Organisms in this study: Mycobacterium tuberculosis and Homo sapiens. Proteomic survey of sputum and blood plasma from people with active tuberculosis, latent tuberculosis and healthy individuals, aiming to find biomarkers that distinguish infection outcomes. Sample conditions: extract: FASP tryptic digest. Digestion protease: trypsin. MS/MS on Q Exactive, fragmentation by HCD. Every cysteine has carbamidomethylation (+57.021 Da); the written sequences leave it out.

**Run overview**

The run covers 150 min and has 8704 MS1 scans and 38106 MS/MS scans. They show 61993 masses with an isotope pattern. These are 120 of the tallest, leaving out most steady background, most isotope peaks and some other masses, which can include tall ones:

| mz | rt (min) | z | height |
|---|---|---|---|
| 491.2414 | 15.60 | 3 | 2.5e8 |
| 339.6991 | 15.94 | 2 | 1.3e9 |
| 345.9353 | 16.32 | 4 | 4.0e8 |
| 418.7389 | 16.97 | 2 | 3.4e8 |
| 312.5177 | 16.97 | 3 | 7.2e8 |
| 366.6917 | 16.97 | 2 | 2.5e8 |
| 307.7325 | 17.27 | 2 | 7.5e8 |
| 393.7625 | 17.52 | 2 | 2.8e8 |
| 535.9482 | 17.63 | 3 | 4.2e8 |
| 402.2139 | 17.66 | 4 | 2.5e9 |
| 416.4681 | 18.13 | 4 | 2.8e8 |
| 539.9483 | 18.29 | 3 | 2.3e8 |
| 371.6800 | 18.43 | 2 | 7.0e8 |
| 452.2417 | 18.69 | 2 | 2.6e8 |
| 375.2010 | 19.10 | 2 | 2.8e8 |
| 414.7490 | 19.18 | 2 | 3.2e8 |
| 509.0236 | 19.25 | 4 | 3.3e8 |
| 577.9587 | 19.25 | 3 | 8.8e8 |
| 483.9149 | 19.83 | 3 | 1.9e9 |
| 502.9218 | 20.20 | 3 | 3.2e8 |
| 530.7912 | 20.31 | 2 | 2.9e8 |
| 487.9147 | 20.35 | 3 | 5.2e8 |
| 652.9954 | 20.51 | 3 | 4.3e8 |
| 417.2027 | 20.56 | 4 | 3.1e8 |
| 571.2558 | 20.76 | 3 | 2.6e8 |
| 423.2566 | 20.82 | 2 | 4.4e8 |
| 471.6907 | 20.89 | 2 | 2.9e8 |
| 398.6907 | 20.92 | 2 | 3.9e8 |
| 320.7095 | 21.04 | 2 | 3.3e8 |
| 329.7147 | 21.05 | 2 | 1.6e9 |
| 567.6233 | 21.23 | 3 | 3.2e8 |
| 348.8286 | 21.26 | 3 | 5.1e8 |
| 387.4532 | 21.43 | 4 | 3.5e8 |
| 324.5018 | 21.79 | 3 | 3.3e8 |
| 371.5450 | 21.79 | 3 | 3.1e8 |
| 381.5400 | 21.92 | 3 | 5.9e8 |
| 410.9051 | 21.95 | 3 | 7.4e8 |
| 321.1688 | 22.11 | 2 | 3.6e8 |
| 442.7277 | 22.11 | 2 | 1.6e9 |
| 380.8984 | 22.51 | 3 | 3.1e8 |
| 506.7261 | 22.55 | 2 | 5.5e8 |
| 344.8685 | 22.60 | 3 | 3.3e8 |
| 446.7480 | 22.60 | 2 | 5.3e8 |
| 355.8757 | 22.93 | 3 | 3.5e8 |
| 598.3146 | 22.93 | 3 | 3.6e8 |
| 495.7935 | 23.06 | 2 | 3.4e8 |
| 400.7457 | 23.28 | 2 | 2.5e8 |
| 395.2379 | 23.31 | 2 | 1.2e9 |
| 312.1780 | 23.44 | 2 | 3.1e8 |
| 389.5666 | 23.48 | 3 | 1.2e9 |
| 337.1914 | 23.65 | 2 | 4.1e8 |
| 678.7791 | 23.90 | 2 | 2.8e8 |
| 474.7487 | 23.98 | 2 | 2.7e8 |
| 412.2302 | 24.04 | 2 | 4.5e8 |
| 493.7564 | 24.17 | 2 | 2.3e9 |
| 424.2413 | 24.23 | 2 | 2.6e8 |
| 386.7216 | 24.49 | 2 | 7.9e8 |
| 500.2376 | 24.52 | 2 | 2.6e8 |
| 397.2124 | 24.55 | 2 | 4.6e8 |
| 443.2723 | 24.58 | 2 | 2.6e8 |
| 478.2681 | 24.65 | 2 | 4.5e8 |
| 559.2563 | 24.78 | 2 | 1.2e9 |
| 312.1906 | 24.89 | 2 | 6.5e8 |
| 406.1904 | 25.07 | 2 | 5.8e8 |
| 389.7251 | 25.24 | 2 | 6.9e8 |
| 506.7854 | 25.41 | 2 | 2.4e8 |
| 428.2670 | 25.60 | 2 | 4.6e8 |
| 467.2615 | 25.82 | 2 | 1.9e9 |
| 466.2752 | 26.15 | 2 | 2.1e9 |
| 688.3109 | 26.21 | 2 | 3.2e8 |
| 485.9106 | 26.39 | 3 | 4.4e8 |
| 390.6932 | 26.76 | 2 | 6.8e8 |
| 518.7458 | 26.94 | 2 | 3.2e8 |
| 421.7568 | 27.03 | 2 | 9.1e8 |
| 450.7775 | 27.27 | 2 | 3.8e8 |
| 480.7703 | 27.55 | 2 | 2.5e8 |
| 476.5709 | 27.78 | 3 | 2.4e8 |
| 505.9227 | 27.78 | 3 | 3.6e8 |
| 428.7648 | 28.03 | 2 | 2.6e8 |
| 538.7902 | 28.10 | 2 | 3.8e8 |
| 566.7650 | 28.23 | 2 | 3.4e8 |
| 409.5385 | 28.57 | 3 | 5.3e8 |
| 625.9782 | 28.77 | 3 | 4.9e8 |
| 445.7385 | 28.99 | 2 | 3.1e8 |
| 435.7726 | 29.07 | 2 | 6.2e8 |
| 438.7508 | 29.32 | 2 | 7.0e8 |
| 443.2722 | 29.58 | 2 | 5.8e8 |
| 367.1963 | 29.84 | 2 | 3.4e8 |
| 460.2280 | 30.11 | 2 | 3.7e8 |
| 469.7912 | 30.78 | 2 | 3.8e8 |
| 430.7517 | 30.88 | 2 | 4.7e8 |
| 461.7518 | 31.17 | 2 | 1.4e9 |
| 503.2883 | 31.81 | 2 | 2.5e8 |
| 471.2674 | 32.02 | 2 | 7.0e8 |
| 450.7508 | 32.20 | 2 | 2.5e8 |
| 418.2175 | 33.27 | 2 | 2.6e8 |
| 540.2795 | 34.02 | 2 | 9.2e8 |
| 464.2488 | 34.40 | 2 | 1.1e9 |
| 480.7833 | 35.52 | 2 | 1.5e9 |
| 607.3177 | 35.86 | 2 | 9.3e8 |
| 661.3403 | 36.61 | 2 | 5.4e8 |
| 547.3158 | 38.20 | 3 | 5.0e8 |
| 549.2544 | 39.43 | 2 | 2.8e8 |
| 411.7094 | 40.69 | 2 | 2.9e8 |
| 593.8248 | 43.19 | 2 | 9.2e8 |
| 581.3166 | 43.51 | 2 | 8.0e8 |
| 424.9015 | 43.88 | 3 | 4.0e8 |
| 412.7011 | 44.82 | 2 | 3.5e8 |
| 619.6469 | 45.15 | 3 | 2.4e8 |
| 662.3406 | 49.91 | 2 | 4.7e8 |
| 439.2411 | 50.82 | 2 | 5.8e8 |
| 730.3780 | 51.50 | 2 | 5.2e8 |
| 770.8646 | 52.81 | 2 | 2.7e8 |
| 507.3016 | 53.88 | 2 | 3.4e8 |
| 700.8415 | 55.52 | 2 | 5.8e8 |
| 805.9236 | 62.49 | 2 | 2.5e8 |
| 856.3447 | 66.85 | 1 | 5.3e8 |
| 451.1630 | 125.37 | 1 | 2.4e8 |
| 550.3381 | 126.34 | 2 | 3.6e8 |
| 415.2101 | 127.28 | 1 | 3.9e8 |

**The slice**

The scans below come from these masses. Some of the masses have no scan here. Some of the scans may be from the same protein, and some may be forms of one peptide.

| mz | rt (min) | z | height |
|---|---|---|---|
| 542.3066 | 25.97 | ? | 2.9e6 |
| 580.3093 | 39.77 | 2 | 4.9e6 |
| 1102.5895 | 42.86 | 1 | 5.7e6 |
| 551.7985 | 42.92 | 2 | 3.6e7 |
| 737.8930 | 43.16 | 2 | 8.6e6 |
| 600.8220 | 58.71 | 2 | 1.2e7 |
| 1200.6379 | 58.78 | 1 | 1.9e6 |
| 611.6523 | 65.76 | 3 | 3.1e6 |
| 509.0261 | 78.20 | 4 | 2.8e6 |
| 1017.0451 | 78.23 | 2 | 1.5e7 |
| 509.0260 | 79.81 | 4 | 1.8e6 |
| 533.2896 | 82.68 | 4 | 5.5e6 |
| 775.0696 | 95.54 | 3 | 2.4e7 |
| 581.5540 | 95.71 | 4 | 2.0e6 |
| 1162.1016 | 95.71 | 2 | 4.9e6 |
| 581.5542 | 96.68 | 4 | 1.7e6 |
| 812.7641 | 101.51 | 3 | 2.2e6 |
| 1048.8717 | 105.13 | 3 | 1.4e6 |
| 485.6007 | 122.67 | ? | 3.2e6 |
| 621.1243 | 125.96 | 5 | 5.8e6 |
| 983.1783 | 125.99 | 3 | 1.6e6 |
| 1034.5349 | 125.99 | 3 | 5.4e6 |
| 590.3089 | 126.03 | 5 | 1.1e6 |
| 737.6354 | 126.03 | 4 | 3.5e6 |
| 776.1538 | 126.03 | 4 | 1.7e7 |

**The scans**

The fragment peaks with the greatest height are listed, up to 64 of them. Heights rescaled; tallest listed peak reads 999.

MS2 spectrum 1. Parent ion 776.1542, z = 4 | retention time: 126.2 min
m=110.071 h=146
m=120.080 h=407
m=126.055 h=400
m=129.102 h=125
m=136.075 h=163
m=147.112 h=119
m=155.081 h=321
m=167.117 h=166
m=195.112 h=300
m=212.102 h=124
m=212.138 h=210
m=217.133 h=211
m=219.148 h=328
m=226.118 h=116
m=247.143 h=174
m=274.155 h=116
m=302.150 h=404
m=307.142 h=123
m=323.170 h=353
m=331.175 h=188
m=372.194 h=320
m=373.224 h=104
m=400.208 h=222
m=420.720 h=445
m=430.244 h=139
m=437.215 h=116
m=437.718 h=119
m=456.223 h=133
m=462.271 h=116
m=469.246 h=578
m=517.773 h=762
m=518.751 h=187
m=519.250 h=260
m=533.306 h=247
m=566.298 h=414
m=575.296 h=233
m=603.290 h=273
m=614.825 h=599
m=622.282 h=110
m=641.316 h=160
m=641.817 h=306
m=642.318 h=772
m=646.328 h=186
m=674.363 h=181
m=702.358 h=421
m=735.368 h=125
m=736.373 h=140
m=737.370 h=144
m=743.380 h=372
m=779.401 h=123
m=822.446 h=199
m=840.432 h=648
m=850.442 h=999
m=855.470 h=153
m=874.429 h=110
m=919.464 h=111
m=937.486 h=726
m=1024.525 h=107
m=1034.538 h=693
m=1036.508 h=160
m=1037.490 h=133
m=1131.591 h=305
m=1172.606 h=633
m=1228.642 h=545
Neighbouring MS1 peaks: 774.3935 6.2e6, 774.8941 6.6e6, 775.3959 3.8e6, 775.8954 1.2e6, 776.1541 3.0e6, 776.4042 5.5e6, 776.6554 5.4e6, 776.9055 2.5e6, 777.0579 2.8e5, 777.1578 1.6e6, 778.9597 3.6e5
Possible identities: {"GPYPPGPLAPPQPFGPGFVPPPPPPPYGPGR": "90%"}
Protein: Submaxillary gland androgen-regulated protein 3B (SMR3B, P02814)
Explained peaks:
120.08 imm F
136.08 imm Y
155.08 b2
167.12 internal PP-CO
195.11 internal PP
212.10 internal GPG
219.15 internal FV-CO
226.12 internal PQ
247.14 internal FV
302.15 internal PFG
323.17 internal PPQ
372.19 y7(2+)
420.72 y8(2+)
456.22 internal PFGPG
462.27 internal PPGPL
469.25 y9(2+)
517.77 y10(2+)
533.31 internal PPGPLA
566.30 y11(2+)
603.29 internal PFGPGF
614.83 y12(2+)
646.33 y6
743.38 y7
779.40 b8
822.45 a9
840.43 y8
850.44 b9
937.49 y9
1034.54 y10
1131.59 y11
1172.61 b12
1228.64 y12

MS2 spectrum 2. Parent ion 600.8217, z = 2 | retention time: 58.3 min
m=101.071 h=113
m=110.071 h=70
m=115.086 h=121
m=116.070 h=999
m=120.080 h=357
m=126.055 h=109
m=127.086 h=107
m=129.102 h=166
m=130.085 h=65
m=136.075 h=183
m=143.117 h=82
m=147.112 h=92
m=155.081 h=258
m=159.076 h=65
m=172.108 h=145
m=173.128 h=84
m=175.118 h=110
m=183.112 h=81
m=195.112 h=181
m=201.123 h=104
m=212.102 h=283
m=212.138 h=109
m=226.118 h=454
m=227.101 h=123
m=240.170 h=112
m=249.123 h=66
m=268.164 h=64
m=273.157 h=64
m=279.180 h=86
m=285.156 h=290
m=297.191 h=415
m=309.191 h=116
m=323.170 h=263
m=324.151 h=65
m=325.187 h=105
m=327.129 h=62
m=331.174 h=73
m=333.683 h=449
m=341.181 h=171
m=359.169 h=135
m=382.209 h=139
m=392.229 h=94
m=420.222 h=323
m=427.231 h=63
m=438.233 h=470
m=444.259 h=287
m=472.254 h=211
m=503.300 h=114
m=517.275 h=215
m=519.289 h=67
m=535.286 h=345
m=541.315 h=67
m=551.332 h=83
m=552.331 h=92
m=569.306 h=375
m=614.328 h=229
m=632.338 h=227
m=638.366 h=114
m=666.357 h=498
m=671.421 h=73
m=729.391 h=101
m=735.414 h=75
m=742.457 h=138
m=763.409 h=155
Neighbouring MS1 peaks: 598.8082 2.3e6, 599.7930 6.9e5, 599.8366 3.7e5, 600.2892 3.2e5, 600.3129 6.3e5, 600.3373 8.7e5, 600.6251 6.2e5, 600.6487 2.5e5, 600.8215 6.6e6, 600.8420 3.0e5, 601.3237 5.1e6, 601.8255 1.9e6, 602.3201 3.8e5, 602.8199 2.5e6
Possible identities: {"GPGIFPPPPPQP": "99%"}
Protein: Submaxillary gland androgen-regulated protein 3B (SMR3B, P02814)
Explained peaks:
101.07 imm Q
116.07 y1
120.08 imm F
127.09 a2
155.08 b2
195.11 internal PP
212.10 b3
226.12 y2-H2O
227.10 y2-NH3
268.16 internal PGI
297.19 a4
323.17 y3-H2O
324.15 y3-NH3
325.19 b4
341.18 y3
420.22 y4-H2O
438.23 y4
444.26 a5
472.25 b5
517.28 internal PPPPQ
535.29 y5
541.32 a6
569.31 b6
614.33 internal PPPPPQ
632.34 y6
638.37 a7
666.36 b7
729.39 y7
735.41 a8
763.41 b8

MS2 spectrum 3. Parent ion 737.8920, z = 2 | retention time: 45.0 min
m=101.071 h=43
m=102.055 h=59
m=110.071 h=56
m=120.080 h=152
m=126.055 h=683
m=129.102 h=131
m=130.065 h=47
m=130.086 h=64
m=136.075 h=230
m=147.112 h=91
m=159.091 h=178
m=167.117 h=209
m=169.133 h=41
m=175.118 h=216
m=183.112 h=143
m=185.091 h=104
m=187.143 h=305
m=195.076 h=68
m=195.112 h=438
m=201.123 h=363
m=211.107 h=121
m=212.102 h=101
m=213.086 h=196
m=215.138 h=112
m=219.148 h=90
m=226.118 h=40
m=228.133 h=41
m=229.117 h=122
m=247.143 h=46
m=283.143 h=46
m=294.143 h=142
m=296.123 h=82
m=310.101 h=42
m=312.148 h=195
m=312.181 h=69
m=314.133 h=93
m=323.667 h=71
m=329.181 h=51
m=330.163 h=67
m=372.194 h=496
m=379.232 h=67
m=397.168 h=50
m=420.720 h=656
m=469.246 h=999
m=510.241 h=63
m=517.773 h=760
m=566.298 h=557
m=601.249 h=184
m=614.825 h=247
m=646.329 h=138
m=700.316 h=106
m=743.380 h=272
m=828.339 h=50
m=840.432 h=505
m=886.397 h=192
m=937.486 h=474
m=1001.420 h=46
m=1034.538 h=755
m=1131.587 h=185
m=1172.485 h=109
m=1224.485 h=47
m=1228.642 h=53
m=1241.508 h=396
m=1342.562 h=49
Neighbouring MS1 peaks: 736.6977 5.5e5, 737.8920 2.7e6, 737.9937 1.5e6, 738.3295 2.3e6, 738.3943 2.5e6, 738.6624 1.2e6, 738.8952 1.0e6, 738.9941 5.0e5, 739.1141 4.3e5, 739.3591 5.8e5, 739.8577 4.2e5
Against scan 1, this peptide measures about 1626.82 Da lighter. The peaks in common include that scan's y9, y9(2+), y10, y10(2+), y11, y11(2+), y12 and y12(2+).
Possible identities: {"FVPPPPPPPYGPGR": "99%"}
Protein: Submaxillary gland androgen-regulated protein 3B (SMR3B, P02814)
Explained peaks:
120.08 imm F
136.08 imm Y
167.12 internal PP-CO
175.12 y1
195.11 internal PP
212.10 internal GPG
219.15 a2
247.14 b2
372.19 y7(2+)
420.72 y8(2+)
469.25 y9(2+)
517.77 y10(2+)
566.30 y11(2+)
614.83 y12(2+)
646.33 y6
743.38 y7
840.43 y8
937.49 y9
1034.54 y10
1131.59 y11
1228.64 y12

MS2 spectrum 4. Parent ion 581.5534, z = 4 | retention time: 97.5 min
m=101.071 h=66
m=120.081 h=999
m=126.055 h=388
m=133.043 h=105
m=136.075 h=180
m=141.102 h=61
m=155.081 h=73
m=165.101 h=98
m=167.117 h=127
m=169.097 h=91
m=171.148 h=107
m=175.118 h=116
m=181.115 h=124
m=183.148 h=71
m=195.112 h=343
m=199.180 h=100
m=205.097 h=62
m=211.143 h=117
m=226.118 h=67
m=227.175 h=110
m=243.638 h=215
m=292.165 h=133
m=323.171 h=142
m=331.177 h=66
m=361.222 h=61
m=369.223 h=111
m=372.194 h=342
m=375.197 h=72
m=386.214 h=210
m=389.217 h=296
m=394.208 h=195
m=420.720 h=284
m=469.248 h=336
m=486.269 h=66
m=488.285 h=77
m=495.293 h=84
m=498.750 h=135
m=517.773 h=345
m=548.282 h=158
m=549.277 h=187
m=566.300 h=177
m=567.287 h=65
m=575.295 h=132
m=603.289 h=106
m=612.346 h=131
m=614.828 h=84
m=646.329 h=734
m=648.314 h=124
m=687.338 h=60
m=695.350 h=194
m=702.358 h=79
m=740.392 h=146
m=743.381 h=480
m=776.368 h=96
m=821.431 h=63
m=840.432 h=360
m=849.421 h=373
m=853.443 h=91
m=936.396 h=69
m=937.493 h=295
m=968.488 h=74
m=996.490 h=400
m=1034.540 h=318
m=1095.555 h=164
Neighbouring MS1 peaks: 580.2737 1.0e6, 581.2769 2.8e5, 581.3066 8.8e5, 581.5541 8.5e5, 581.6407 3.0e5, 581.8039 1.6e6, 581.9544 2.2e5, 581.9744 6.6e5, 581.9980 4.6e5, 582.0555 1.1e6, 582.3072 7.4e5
Against scan 1, this peptide measures about 778.40 Da lighter. Shared peaks include scan 1's y8, y8(2+), y9, y9(2+), y10, y10(2+), y11(2+) and y12(2+). Moved by the same mass: that scan's b12 to 394.21 (b4 here).
Possible identities: {"APPQPFGPGFVPPPPPPPYGPGR": "98%"}
Protein: Submaxillary gland androgen-regulated protein 3B (SMR3B, P02814)
Explained peaks:
101.07 imm Q
120.08 imm F
136.08 imm Y
141.10 a2
155.08 internal GP
165.10 y3(2+)
167.12 internal PP-CO
169.10 b2
175.12 y1
195.11 internal PP
205.10 internal FG
226.12 internal PQ
292.17 internal PPP
323.17 internal PPQ
372.19 y7(2+)
386.21 y4
389.22 internal PPPP
394.21 b4
420.72 y8(2+)
469.25 y9(2+)
486.27 internal PPPPP
517.77 y10(2+)
549.28 y5
566.30 y11(2+)
567.29 internal PPQPF
603.29 internal PFGPGF
614.83 y12(2+)
646.33 y6
695.35 b7
743.38 y7
821.43 a9
840.43 y8
849.42 b9
937.49 y9
996.49 b10
1034.54 y10
1095.56 b11

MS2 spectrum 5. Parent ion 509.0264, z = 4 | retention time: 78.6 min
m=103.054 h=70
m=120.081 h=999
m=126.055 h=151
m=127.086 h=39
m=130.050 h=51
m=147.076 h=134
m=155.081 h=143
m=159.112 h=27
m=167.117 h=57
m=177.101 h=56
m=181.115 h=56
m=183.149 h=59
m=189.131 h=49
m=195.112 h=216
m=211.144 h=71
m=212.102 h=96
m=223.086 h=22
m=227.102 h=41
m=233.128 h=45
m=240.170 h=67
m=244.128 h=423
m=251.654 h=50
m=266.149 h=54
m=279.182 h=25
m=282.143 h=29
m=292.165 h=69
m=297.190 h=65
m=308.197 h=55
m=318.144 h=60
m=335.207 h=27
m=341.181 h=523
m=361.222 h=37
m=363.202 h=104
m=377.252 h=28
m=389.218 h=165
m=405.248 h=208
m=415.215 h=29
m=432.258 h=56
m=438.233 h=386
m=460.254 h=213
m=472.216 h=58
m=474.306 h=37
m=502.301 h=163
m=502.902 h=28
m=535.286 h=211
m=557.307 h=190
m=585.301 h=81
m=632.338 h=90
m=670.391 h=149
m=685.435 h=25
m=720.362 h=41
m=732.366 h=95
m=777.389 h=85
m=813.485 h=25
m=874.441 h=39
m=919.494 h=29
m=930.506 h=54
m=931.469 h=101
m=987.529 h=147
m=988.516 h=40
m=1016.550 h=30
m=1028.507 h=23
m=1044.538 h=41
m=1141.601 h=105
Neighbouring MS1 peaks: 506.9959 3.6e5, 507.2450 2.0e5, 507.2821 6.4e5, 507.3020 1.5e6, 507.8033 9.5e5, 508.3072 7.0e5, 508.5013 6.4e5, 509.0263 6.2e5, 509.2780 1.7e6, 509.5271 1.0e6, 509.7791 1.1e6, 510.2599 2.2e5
Possible identities: {"IPPPPPAPYGPGIFPPPPPQ": "99%"}
Protein: Submaxillary gland androgen-regulated protein 3B (SMR3B, P02814)
Explained peaks:
120.08 imm F
127.09 internal GP-CO
130.05 y1-NH3
147.08 y1
155.08 internal GP
167.12 internal PP-CO
183.15 a2
195.11 internal PP
211.14 b2
212.10 internal GPG
227.10 y2-NH3
244.13 y2
266.15 internal PPA
292.17 internal PPP
308.20 b3
318.14 internal PYG
341.18 y3
363.20 internal PPPA
377.25 a4
389.22 internal PPPP
405.25 b4
438.23 y4
460.25 internal PPPPA
472.22 internal PYGPG
474.31 a5
502.30 b5
535.29 y5
557.31 internal PPPPPA
585.30 internal PYGPGI
632.34 y6
670.39 b7
930.51 b9
987.53 b10
1141.60 b12

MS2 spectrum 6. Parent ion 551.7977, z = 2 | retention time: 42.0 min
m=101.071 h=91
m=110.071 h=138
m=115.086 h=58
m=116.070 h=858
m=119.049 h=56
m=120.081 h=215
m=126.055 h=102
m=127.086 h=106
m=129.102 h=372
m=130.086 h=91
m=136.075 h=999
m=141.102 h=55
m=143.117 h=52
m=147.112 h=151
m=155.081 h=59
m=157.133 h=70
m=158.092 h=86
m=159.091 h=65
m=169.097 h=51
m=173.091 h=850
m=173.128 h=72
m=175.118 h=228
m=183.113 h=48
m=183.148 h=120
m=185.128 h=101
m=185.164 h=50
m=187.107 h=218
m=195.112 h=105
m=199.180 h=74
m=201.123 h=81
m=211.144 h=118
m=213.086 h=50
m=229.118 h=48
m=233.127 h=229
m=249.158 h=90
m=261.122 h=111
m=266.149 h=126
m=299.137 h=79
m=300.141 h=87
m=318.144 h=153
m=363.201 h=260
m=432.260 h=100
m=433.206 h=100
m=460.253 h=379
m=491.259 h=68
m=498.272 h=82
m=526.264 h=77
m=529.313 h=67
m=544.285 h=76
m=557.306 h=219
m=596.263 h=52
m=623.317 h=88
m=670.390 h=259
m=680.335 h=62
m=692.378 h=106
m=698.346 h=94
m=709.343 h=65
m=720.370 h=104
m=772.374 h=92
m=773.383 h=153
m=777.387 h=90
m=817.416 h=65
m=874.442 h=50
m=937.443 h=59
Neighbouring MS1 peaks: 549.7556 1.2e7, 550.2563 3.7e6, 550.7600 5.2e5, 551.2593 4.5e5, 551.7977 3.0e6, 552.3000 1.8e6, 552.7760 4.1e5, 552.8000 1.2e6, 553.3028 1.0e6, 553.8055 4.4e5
Possible identities: {"IPPPPPAPYGP": "99%"}
Protein: Submaxillary gland androgen-regulated protein 3B (SMR3B, P02814)
Explained peaks:
116.07 y1
136.08 imm Y
155.08 y2-H2O
173.09 y2
183.15 a2
211.14 b2
266.15 internal PPA
318.14 y3-H2O
363.20 internal PPPA
433.21 y4
460.25 internal PPPPA
526.26 internal PPAPY
557.31 internal PPPPPA
623.32 internal PPPAPY
670.39 b7
698.35 y7

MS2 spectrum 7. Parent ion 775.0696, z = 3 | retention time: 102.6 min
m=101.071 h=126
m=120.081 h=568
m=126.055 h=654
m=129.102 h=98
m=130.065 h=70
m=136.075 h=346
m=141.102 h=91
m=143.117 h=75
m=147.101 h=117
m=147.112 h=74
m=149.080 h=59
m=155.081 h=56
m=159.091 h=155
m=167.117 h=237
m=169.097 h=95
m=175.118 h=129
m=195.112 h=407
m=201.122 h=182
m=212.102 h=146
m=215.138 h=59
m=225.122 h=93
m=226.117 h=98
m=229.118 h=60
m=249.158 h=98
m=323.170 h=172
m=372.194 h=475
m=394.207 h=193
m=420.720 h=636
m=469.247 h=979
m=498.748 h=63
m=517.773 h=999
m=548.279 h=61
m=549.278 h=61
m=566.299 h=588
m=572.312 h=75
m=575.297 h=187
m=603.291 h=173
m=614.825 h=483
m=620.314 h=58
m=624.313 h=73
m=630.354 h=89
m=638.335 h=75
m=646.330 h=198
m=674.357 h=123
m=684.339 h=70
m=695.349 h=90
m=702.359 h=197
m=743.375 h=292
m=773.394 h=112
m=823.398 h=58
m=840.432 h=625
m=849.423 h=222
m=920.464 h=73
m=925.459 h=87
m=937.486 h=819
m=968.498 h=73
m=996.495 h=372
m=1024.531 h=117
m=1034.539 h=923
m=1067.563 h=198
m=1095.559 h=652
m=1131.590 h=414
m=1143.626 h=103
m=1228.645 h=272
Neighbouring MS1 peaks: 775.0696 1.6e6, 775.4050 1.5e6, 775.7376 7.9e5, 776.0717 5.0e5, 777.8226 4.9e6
The same neutral mass as scan 4, in a different charge state, but 5 min later. The peaks in common include scan 4's y8, y8(2+), y9, y9(2+), y10, y10(2+), y11(2+) and y12(2+).
Possible identities: {"APPQPFGPGFVPPPPPPPYGPGR": "99%"}
Protein: Submaxillary gland androgen-regulated protein 3B (SMR3B, P02814)
Explained peaks:
101.07 imm Q
120.08 imm F
136.08 imm Y
141.10 a2
155.08 internal GP
167.12 internal PP-CO
169.10 b2
175.12 y1
195.11 internal PP
212.10 internal GPG
226.12 internal PQ
323.17 internal PPQ
372.19 y7(2+)
394.21 b4
420.72 y8(2+)
469.25 y9(2+)
517.77 y10(2+)
549.28 y5
566.30 y11(2+)
603.29 internal PFGPGF
614.83 y12(2+)
620.31 b6-H2O
624.31 internal PPQPFG
646.33 y6
695.35 b7
743.38 y7
840.43 y8
849.42 b9
920.46 y9-NH3
937.49 y9
968.50 a10
996.50 b10
1034.54 y10
1067.56 a11
1095.56 b11
1131.59 y11
1228.65 y12

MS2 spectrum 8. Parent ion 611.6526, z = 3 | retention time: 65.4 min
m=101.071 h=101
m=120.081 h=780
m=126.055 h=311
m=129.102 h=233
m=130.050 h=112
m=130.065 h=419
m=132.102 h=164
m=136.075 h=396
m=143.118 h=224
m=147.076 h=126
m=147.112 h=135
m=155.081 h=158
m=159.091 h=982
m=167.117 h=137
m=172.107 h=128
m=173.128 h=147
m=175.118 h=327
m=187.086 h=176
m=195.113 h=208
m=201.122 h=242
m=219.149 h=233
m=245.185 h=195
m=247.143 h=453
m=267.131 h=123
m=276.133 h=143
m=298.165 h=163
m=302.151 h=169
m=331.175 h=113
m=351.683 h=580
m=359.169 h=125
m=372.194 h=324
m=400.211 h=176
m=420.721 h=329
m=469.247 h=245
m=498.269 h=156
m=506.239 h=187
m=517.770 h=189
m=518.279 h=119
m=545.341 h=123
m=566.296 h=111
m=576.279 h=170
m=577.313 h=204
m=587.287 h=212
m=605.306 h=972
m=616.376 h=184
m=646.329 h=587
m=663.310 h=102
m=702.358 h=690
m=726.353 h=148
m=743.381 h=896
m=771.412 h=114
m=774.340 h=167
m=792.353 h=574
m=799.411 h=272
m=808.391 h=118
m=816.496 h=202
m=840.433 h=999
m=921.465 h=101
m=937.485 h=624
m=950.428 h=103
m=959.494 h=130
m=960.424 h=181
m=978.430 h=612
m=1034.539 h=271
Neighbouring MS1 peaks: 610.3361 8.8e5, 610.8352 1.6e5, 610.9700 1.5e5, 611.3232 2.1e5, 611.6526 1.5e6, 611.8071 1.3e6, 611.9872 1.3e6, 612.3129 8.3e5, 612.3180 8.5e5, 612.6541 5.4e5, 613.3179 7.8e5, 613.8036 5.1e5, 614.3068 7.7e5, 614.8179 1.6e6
Against scan 3, this peptide measures about 358.17 Da heavier. Recurring here: that scan's y7(2+), y8, y8(2+), y9, y9(2+), y10, y10(2+) and y11(2+). Shifted by that mass: scan 3's b2 to 605.31 (b6 here).
Possible identities: {"FGPGFVPPPPPPPYGPGR": "99%"}
Protein: Submaxillary gland androgen-regulated protein 3B (SMR3B, P02814)
Explained peaks:
120.08 imm F
136.08 imm Y
155.08 internal GP
167.12 internal PP-CO
175.12 y1
187.09 b2-H2O
195.11 internal PP
219.15 internal FV-CO
247.14 internal FV
302.15 b3
331.18 a4
359.17 b4
372.19 y7(2+)
420.72 y8(2+)
469.25 y9(2+)
498.27 internal PGFVP
506.24 b5
517.77 y10(2+)
566.30 y11(2+)
577.31 a6
605.31 b6
646.33 y6
702.36 b7
726.35 y7-NH3
743.38 y7
771.41 a8
799.41 b8
840.43 y8
937.49 y9
1034.54 y10

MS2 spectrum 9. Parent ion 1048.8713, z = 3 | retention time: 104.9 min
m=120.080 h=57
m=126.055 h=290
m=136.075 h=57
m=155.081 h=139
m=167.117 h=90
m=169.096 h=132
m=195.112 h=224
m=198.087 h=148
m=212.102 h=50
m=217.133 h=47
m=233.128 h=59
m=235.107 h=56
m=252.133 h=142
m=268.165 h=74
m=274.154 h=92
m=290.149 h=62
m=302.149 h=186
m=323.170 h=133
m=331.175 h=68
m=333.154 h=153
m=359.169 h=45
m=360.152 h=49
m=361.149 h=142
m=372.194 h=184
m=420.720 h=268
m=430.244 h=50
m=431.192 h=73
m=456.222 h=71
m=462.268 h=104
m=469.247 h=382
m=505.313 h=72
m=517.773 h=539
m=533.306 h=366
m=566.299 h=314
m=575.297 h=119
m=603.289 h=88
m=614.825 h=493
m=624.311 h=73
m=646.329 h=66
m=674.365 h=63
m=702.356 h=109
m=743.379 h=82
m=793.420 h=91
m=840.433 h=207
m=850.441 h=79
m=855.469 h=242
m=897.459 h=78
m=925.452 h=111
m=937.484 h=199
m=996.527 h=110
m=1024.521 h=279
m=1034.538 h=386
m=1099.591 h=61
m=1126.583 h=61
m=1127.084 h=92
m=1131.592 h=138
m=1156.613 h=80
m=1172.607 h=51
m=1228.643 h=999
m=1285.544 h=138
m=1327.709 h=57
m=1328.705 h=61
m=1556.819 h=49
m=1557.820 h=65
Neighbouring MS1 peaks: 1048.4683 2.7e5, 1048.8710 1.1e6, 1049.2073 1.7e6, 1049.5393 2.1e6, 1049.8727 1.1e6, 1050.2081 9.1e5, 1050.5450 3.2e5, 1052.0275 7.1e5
Possible identities: {"(carb)-GPYPPGPLAPPQPFGPGFVPPPPPPPYGPGR": "40%"}
Protein: Submaxillary gland androgen-regulated protein 3B (SMR3B, P02814), if the peptide is right
Explained peaks:
120.08 imm F
136.08 imm Y
155.08 internal PG
167.12 internal PP-CO
169.10 internal AP
195.11 internal PP
198.09 b2
212.10 internal GPG
252.13 internal PPG
268.17 internal GPL
302.15 internal PFG
323.17 internal PPQ
333.15 a3
359.17 internal FGPG
361.15 b3
372.19 y7(2+)
420.72 y8(2+)
456.22 internal PFGPG
462.27 internal PPGPL
469.25 y9(2+)
517.77 y10(2+)
533.31 internal PPGPLA
566.30 y11(2+)
603.29 internal PFGPGF
614.83 y12(2+)
624.31 internal PPQPFG
646.33 y6
743.38 y7
840.43 y8
937.48 y9
1034.54 y10
1126.58 y22(2+)
1127.08 y22(2+)+i
1131.59 y11
1228.64 y12
1327.71 y13
1328.71 y13+i

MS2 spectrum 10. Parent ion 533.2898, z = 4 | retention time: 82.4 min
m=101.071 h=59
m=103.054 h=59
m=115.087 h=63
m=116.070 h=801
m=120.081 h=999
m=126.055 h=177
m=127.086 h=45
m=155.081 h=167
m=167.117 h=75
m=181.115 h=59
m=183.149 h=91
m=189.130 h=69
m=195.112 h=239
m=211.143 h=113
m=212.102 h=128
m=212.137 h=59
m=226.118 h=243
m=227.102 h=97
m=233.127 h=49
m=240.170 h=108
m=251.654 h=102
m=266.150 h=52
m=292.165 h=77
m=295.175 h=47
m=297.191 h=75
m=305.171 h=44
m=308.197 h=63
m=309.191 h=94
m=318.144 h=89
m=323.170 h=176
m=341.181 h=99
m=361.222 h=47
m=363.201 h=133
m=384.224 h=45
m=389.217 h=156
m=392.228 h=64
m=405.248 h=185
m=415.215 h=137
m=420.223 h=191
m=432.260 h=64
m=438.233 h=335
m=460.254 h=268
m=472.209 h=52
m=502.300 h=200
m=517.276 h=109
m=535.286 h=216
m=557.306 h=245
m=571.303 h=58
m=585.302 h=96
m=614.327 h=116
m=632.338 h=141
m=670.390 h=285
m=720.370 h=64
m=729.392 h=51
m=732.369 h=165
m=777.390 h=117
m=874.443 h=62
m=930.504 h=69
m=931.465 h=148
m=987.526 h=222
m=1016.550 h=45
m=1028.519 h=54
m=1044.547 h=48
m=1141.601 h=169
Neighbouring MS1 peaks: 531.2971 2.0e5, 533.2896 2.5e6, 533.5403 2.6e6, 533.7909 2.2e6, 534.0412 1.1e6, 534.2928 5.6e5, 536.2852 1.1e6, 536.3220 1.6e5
Relative to scan 5, this peptide measures about 97.05 Da heavier. The peaks in common include scan 5's b2, b3, b4, b5, b7, b9, b10 and b12. Moved by the same mass: that scan's y2 to 341.18 (y3 here), y3 to 438.23 (y4 here), y4 to 535.29 (y5 here), y5 to 632.34 (y6 here), y6 to 729.39 (y7 here).
Possible identities: {"IPPPPPAPYGPGIFPPPPPQP": "99%"}
Protein: Submaxillary gland androgen-regulated protein 3B (SMR3B, P02814)
Explained peaks:
101.07 imm Q
116.07 y1
120.08 imm F
127.09 internal GP-CO
155.08 internal GP
167.12 internal PP-CO
183.15 a2
195.11 internal PP
211.14 b2
212.10 internal GPG
226.12 y2-H2O
227.10 y2-NH3
266.15 internal PPA
292.17 internal PPP
308.20 b3
318.14 internal PYG
323.17 y3-H2O
341.18 y3
363.20 internal PPPA
389.22 internal PPPP
405.25 b4
420.22 y4-H2O
438.23 y4
460.25 internal PPPPA
502.30 b5
517.28 internal PPPPQ
535.29 y5
557.31 internal PPPPPA
585.30 internal PYGPGI
614.33 internal PPPPPQ
632.34 y6
670.39 b7
729.39 y7
930.50 b9
987.53 b10
1141.60 b12

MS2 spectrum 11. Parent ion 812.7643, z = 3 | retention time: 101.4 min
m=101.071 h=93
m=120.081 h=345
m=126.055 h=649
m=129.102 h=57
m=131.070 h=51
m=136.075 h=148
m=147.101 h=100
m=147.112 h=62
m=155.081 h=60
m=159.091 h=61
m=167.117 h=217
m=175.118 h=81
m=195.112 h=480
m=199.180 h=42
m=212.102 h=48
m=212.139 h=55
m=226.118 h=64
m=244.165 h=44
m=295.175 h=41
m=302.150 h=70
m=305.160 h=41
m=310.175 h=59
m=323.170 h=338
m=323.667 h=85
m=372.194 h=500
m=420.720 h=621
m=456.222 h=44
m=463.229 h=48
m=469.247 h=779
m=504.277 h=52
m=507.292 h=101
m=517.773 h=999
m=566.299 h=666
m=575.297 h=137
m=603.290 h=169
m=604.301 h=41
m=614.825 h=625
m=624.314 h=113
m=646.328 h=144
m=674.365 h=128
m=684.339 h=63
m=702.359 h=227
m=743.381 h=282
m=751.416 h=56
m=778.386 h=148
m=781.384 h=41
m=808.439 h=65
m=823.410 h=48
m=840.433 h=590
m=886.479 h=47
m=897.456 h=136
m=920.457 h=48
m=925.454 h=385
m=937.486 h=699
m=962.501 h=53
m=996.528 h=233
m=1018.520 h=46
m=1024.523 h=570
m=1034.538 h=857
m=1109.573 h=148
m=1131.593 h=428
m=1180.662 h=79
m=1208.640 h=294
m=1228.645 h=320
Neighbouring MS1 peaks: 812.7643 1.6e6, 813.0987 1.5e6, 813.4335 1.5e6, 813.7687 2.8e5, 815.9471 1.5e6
Against scan 7, the neutral mass is about 113.08 Da heavier. The peaks in common include scan 7's y9, y9(2+), y10, y10(2+), y11, y11(2+), y12 and y12(2+). Shifted by that mass: that scan's b4 to 507.29 (b5 here), b7 to 808.44 (b8 here), b9 to 962.50 (b10 here), b10 to 1109.57 (b11 here), b11 to 1208.64 (b12 here).
Possible identities: {"LAPPQPFGPGFVPPPPPPPYGPGR": "99%"}
Protein: Submaxillary gland androgen-regulated protein 3B (SMR3B, P02814)
Explained peaks:
101.07 imm Q
120.08 imm F
136.08 imm Y
155.08 internal GP
167.12 b2-H2O
175.12 y1
195.11 internal PP
212.10 internal GPG
226.12 internal PQ
302.15 internal PFG
323.17 internal PPQ
323.67 y6(2+)
372.19 y7(2+)
420.72 y8(2+)
456.22 internal PFGPG
469.25 y9(2+)
507.29 b5
517.77 y10(2+)
566.30 y11(2+)
603.29 internal PFGPGF
614.83 y12(2+)
624.31 internal PPQPFG
646.33 y6
743.38 y7
751.42 b7
808.44 b8
823.41 y8-NH3
840.43 y8
920.46 y9-NH3
937.49 y9
962.50 b10
1034.54 y10
1109.57 b11
1131.59 y11
1208.64 b12
1228.65 y12

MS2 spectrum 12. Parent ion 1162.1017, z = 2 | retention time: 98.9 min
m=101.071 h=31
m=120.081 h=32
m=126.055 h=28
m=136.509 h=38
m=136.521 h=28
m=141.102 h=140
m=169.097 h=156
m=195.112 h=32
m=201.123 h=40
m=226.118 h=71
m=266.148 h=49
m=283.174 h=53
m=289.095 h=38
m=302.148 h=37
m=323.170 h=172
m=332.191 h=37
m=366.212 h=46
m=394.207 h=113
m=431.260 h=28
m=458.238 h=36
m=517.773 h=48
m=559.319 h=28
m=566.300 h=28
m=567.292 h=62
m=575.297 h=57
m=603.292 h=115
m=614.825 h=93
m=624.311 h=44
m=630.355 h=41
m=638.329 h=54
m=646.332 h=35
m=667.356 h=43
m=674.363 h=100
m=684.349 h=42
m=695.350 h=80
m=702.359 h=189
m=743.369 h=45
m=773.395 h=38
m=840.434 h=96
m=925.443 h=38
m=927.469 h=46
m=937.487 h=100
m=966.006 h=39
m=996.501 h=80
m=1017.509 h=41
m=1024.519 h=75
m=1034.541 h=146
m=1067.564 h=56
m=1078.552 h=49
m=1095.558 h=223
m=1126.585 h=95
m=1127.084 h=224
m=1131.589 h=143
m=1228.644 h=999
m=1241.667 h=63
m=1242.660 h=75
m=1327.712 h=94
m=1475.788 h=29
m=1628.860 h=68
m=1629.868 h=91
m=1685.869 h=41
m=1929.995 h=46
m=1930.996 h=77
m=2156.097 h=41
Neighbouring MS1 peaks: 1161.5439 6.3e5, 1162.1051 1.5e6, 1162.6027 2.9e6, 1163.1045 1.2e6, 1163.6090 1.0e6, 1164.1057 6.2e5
Same neutral mass as scan 7, at another charge, but 4 min earlier. The peaks in common include scan 7's y6, y8, y9, y10, y11, y11(2+), y12 and y12(2+).
Possible identities: {"APPQPFGPGFVPPPPPPPYGPGR": "99%"}
Protein: Submaxillary gland androgen-regulated protein 3B (SMR3B, P02814)
Explained peaks:
101.07 imm Q
120.08 imm F
141.10 a2
169.10 b2
195.11 internal PP
226.12 internal PQ
266.15 b3
302.15 internal PFG
323.17 internal PPQ
366.21 a4
394.21 b4
566.30 y11(2+)
567.29 internal PPQPF
603.29 internal PFGPGF
614.83 y12(2+)
624.31 internal PPQPFG
638.33 b6
646.33 y6
667.36 a7
695.35 b7
840.43 y8
937.49 y9
996.50 b10
1017.51 y10-NH3
1034.54 y10
1067.56 a11
1095.56 b11
1126.59 y22(2+)
1127.08 y22(2+)+i
1131.59 y11
1228.64 y12
1327.71 y13
1628.86 y16
1629.87 y16+i
1685.87 y17
1930.00 y19
1931.00 y19+i

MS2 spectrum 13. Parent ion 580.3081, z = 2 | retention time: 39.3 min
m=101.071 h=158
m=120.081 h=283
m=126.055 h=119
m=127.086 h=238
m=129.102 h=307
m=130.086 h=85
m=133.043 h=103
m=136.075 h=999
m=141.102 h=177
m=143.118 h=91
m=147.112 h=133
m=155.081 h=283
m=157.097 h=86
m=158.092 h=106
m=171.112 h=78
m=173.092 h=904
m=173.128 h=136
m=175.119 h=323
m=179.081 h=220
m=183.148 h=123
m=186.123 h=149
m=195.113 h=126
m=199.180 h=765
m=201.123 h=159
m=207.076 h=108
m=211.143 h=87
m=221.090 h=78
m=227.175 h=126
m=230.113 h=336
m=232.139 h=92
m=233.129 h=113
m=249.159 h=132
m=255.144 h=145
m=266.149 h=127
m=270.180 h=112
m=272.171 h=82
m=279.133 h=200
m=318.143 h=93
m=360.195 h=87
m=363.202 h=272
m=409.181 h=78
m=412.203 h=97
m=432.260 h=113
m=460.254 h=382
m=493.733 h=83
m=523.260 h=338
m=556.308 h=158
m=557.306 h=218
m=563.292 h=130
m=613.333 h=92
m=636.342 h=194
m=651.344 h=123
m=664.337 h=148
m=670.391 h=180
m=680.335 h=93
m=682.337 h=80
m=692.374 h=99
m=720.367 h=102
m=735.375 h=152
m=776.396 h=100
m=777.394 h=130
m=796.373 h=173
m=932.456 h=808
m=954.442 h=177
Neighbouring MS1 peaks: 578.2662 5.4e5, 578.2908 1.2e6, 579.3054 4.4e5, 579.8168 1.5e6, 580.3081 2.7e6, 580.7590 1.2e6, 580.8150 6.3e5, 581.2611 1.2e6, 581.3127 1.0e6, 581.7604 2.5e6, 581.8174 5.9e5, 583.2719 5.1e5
Against scan 6, the neutral mass is about 57.02 Da heavier. The peaks in common include that scan's b2 and b7. Shifted by that mass: scan 6's y1 to 173.09 (y2 here), y2 to 230.11 (y3 here).
Possible identities: {"IPPPPPAPYGPG": "70%"}
Protein: Submaxillary gland androgen-regulated protein 3B (SMR3B, P02814), if the peptide is right
Explained peaks:
136.08 imm Y
155.08 y2-H2O
173.09 y2
183.15 a2
211.14 b2
230.11 y3
266.15 internal PPA
318.14 internal PYG
363.20 internal PPPA
460.25 internal PPPPA
557.31 internal PPPPPA
670.39 b7

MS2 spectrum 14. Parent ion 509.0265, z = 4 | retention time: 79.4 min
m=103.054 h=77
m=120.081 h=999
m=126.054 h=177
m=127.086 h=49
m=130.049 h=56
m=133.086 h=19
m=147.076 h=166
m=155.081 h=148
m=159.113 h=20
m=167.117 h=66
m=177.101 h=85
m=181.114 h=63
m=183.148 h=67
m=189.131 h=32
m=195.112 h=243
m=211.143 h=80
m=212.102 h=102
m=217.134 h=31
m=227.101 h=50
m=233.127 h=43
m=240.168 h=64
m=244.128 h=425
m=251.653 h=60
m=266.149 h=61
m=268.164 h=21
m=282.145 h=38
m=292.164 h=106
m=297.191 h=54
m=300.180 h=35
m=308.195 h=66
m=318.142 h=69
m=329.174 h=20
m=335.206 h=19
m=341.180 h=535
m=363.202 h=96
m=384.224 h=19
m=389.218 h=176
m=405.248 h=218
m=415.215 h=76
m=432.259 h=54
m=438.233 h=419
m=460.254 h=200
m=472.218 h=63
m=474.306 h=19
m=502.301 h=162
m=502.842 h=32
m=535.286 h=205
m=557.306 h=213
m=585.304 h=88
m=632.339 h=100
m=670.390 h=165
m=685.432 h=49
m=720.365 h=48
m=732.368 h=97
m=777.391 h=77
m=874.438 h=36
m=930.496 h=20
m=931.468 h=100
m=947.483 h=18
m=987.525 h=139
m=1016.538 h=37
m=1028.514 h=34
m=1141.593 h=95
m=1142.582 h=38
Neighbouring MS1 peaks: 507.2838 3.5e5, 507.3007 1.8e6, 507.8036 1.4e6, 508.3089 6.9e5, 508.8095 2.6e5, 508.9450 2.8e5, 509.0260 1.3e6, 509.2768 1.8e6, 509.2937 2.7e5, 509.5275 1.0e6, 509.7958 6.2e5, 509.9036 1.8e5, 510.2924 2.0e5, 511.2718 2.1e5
Same precursor as scan 5. Recurring here: scan 5's b10, b12, y1, y2, y3, y4, y5 and y6.
Possible identities: {"IPPPPPAPYGPGIFPPPPPQ": "99%"}
Protein: Submaxillary gland androgen-regulated protein 3B (SMR3B, P02814)
Explained peaks:
120.08 imm F
127.09 internal GP-CO
130.05 y1-NH3
147.08 y1
155.08 internal GP
167.12 internal PP-CO
183.15 a2
195.11 internal PP
211.14 b2
212.10 internal GPG
227.10 y2-NH3
244.13 y2
266.15 internal PPA
268.16 internal PGI
292.16 internal PPP
308.20 b3
318.14 internal PYG
341.18 y3
363.20 internal PPPA
389.22 internal PPPP
405.25 b4
438.23 y4
460.25 internal PPPPA
472.22 internal PYGPG
474.31 a5
502.30 b5
535.29 y5
557.31 internal PPPPPA
585.30 internal PYGPGI
632.34 y6
670.39 b7
930.50 b9
987.53 b10
1141.59 b12

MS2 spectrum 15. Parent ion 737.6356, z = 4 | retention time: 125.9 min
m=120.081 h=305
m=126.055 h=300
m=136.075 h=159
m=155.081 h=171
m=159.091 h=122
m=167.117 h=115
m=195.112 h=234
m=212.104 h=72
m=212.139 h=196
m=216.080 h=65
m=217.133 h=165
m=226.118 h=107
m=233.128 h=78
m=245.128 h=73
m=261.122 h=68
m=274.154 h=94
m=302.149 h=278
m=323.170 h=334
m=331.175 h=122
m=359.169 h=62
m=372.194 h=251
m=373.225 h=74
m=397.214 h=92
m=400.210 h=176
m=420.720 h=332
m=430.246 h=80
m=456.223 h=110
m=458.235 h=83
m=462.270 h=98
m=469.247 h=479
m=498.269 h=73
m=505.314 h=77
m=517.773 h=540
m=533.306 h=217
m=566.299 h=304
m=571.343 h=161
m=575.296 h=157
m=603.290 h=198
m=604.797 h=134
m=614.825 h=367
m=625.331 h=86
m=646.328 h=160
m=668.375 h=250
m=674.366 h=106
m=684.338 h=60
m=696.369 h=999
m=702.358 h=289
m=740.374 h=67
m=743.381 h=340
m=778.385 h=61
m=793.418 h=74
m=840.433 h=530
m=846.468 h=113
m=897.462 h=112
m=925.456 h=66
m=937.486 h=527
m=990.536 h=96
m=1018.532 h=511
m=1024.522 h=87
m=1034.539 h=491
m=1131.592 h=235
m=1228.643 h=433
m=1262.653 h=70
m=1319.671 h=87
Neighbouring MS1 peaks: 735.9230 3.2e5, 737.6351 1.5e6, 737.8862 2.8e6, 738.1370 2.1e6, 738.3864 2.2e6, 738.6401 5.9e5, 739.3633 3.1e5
Compared with scan 1, this peptide measures about 154.07 Da lighter. The two peak together, so the shorter may have broken off the longer in the ion source. Recurring here: scan 1's y9, y9(2+), y10, y10(2+), y11, y11(2+), y12 and y12(2+). Moved by the same mass: that scan's b8 to 625.33 (b6 here), b9 to 696.37 (b7 here), b12 to 1018.53 (b10 here).
Possible identities: {"YPPGPLAPPQPFGPGFVPPPPPPPYGPGR": "98%"}
Protein: Submaxillary gland androgen-regulated protein 3B (SMR3B, P02814)
Explained peaks:
120.08 imm F
136.08 imm Y
155.08 internal PG
167.12 internal PP-CO
195.11 internal PP
212.10 internal GPG
217.13 internal PF-CO
226.12 internal PQ
233.13 a2
245.13 internal PF
261.12 b2
302.15 internal PFG
323.17 internal PPQ
359.17 internal FGPG
372.19 y7(2+)
420.72 y8(2+)
456.22 internal PFGPG
462.27 internal PPGPL
469.25 y9(2+)
498.27 internal PGFVP
517.77 y10(2+)
533.31 internal PPGPLA
566.30 y11(2+)
603.29 internal PFGPGF
614.83 y12(2+)
625.33 b6
646.33 y6
668.38 a7
696.37 b7
743.38 y7
793.42 b8
840.43 y8
937.49 y9
990.54 a10
1018.53 b10
1034.54 y10
1131.59 y11
1228.64 y12
1262.65 b12
1319.67 b13

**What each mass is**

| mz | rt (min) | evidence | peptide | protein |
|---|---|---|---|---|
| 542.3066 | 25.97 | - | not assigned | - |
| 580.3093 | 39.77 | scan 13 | IPPPPPAPYGPG (uncertain) | SMR3B, if the peptide is right |
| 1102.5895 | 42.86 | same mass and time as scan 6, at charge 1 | IPPPPPAPYGP | SMR3B |
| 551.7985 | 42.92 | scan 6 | IPPPPPAPYGP | SMR3B |
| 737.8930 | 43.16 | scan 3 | FVPPPPPPPYGPGR | SMR3B |
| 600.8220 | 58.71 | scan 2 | GPGIFPPPPPQP | SMR3B |
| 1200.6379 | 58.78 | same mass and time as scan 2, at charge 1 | GPGIFPPPPPQP | SMR3B |
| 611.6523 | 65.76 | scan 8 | FGPGFVPPPPPPPYGPGR | SMR3B |
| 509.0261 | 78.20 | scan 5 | IPPPPPAPYGPGIFPPPPPQ | SMR3B |
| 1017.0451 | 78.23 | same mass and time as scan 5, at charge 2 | IPPPPPAPYGPGIFPPPPPQ | SMR3B |
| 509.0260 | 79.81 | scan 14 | IPPPPPAPYGPGIFPPPPPQ | SMR3B |
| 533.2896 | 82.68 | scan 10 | IPPPPPAPYGPGIFPPPPPQP | SMR3B |
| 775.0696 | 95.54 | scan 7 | APPQPFGPGFVPPPPPPPYGPGR | SMR3B |
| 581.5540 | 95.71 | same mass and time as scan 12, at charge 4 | APPQPFGPGFVPPPPPPPYGPGR | SMR3B |
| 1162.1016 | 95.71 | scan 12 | APPQPFGPGFVPPPPPPPYGPGR | SMR3B |
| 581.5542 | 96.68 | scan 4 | APPQPFGPGFVPPPPPPPYGPGR | SMR3B |
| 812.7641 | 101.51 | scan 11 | LAPPQPFGPGFVPPPPPPPYGPGR | SMR3B |
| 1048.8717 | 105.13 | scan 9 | (carb)-GPYPPGPLAPPQPFGPGFVPPPPPPPYGPGR (only a guess) | SMR3B, if the peptide is right |
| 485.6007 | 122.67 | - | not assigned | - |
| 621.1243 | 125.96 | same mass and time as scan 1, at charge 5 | GPYPPGPLAPPQPFGPGFVPPPPPPPYGPGR | SMR3B |
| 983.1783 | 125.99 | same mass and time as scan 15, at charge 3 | YPPGPLAPPQPFGPGFVPPPPPPPYGPGR | SMR3B |
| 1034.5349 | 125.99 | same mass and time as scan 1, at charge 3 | GPYPPGPLAPPQPFGPGFVPPPPPPPYGPGR | SMR3B |
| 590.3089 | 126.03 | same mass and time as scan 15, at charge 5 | YPPGPLAPPQPFGPGFVPPPPPPPYGPGR | SMR3B |
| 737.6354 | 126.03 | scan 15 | YPPGPLAPPQPFGPGFVPPPPPPPYGPGR | SMR3B |
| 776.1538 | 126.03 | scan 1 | GPYPPGPLAPPQPFGPGFVPPPPPPPYGPGR | SMR3B |

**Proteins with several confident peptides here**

- Scans 1, 2, 3, 4, 5, 6, 7, 8, 10, 11, 12, 14 and 15: 10 peptides of Submaxillary gland androgen-regulated protein 3B (SMR3B, P02814). These scans cover residues 28-79 of its 79 residues. Scans 9 and 13 may belong here too.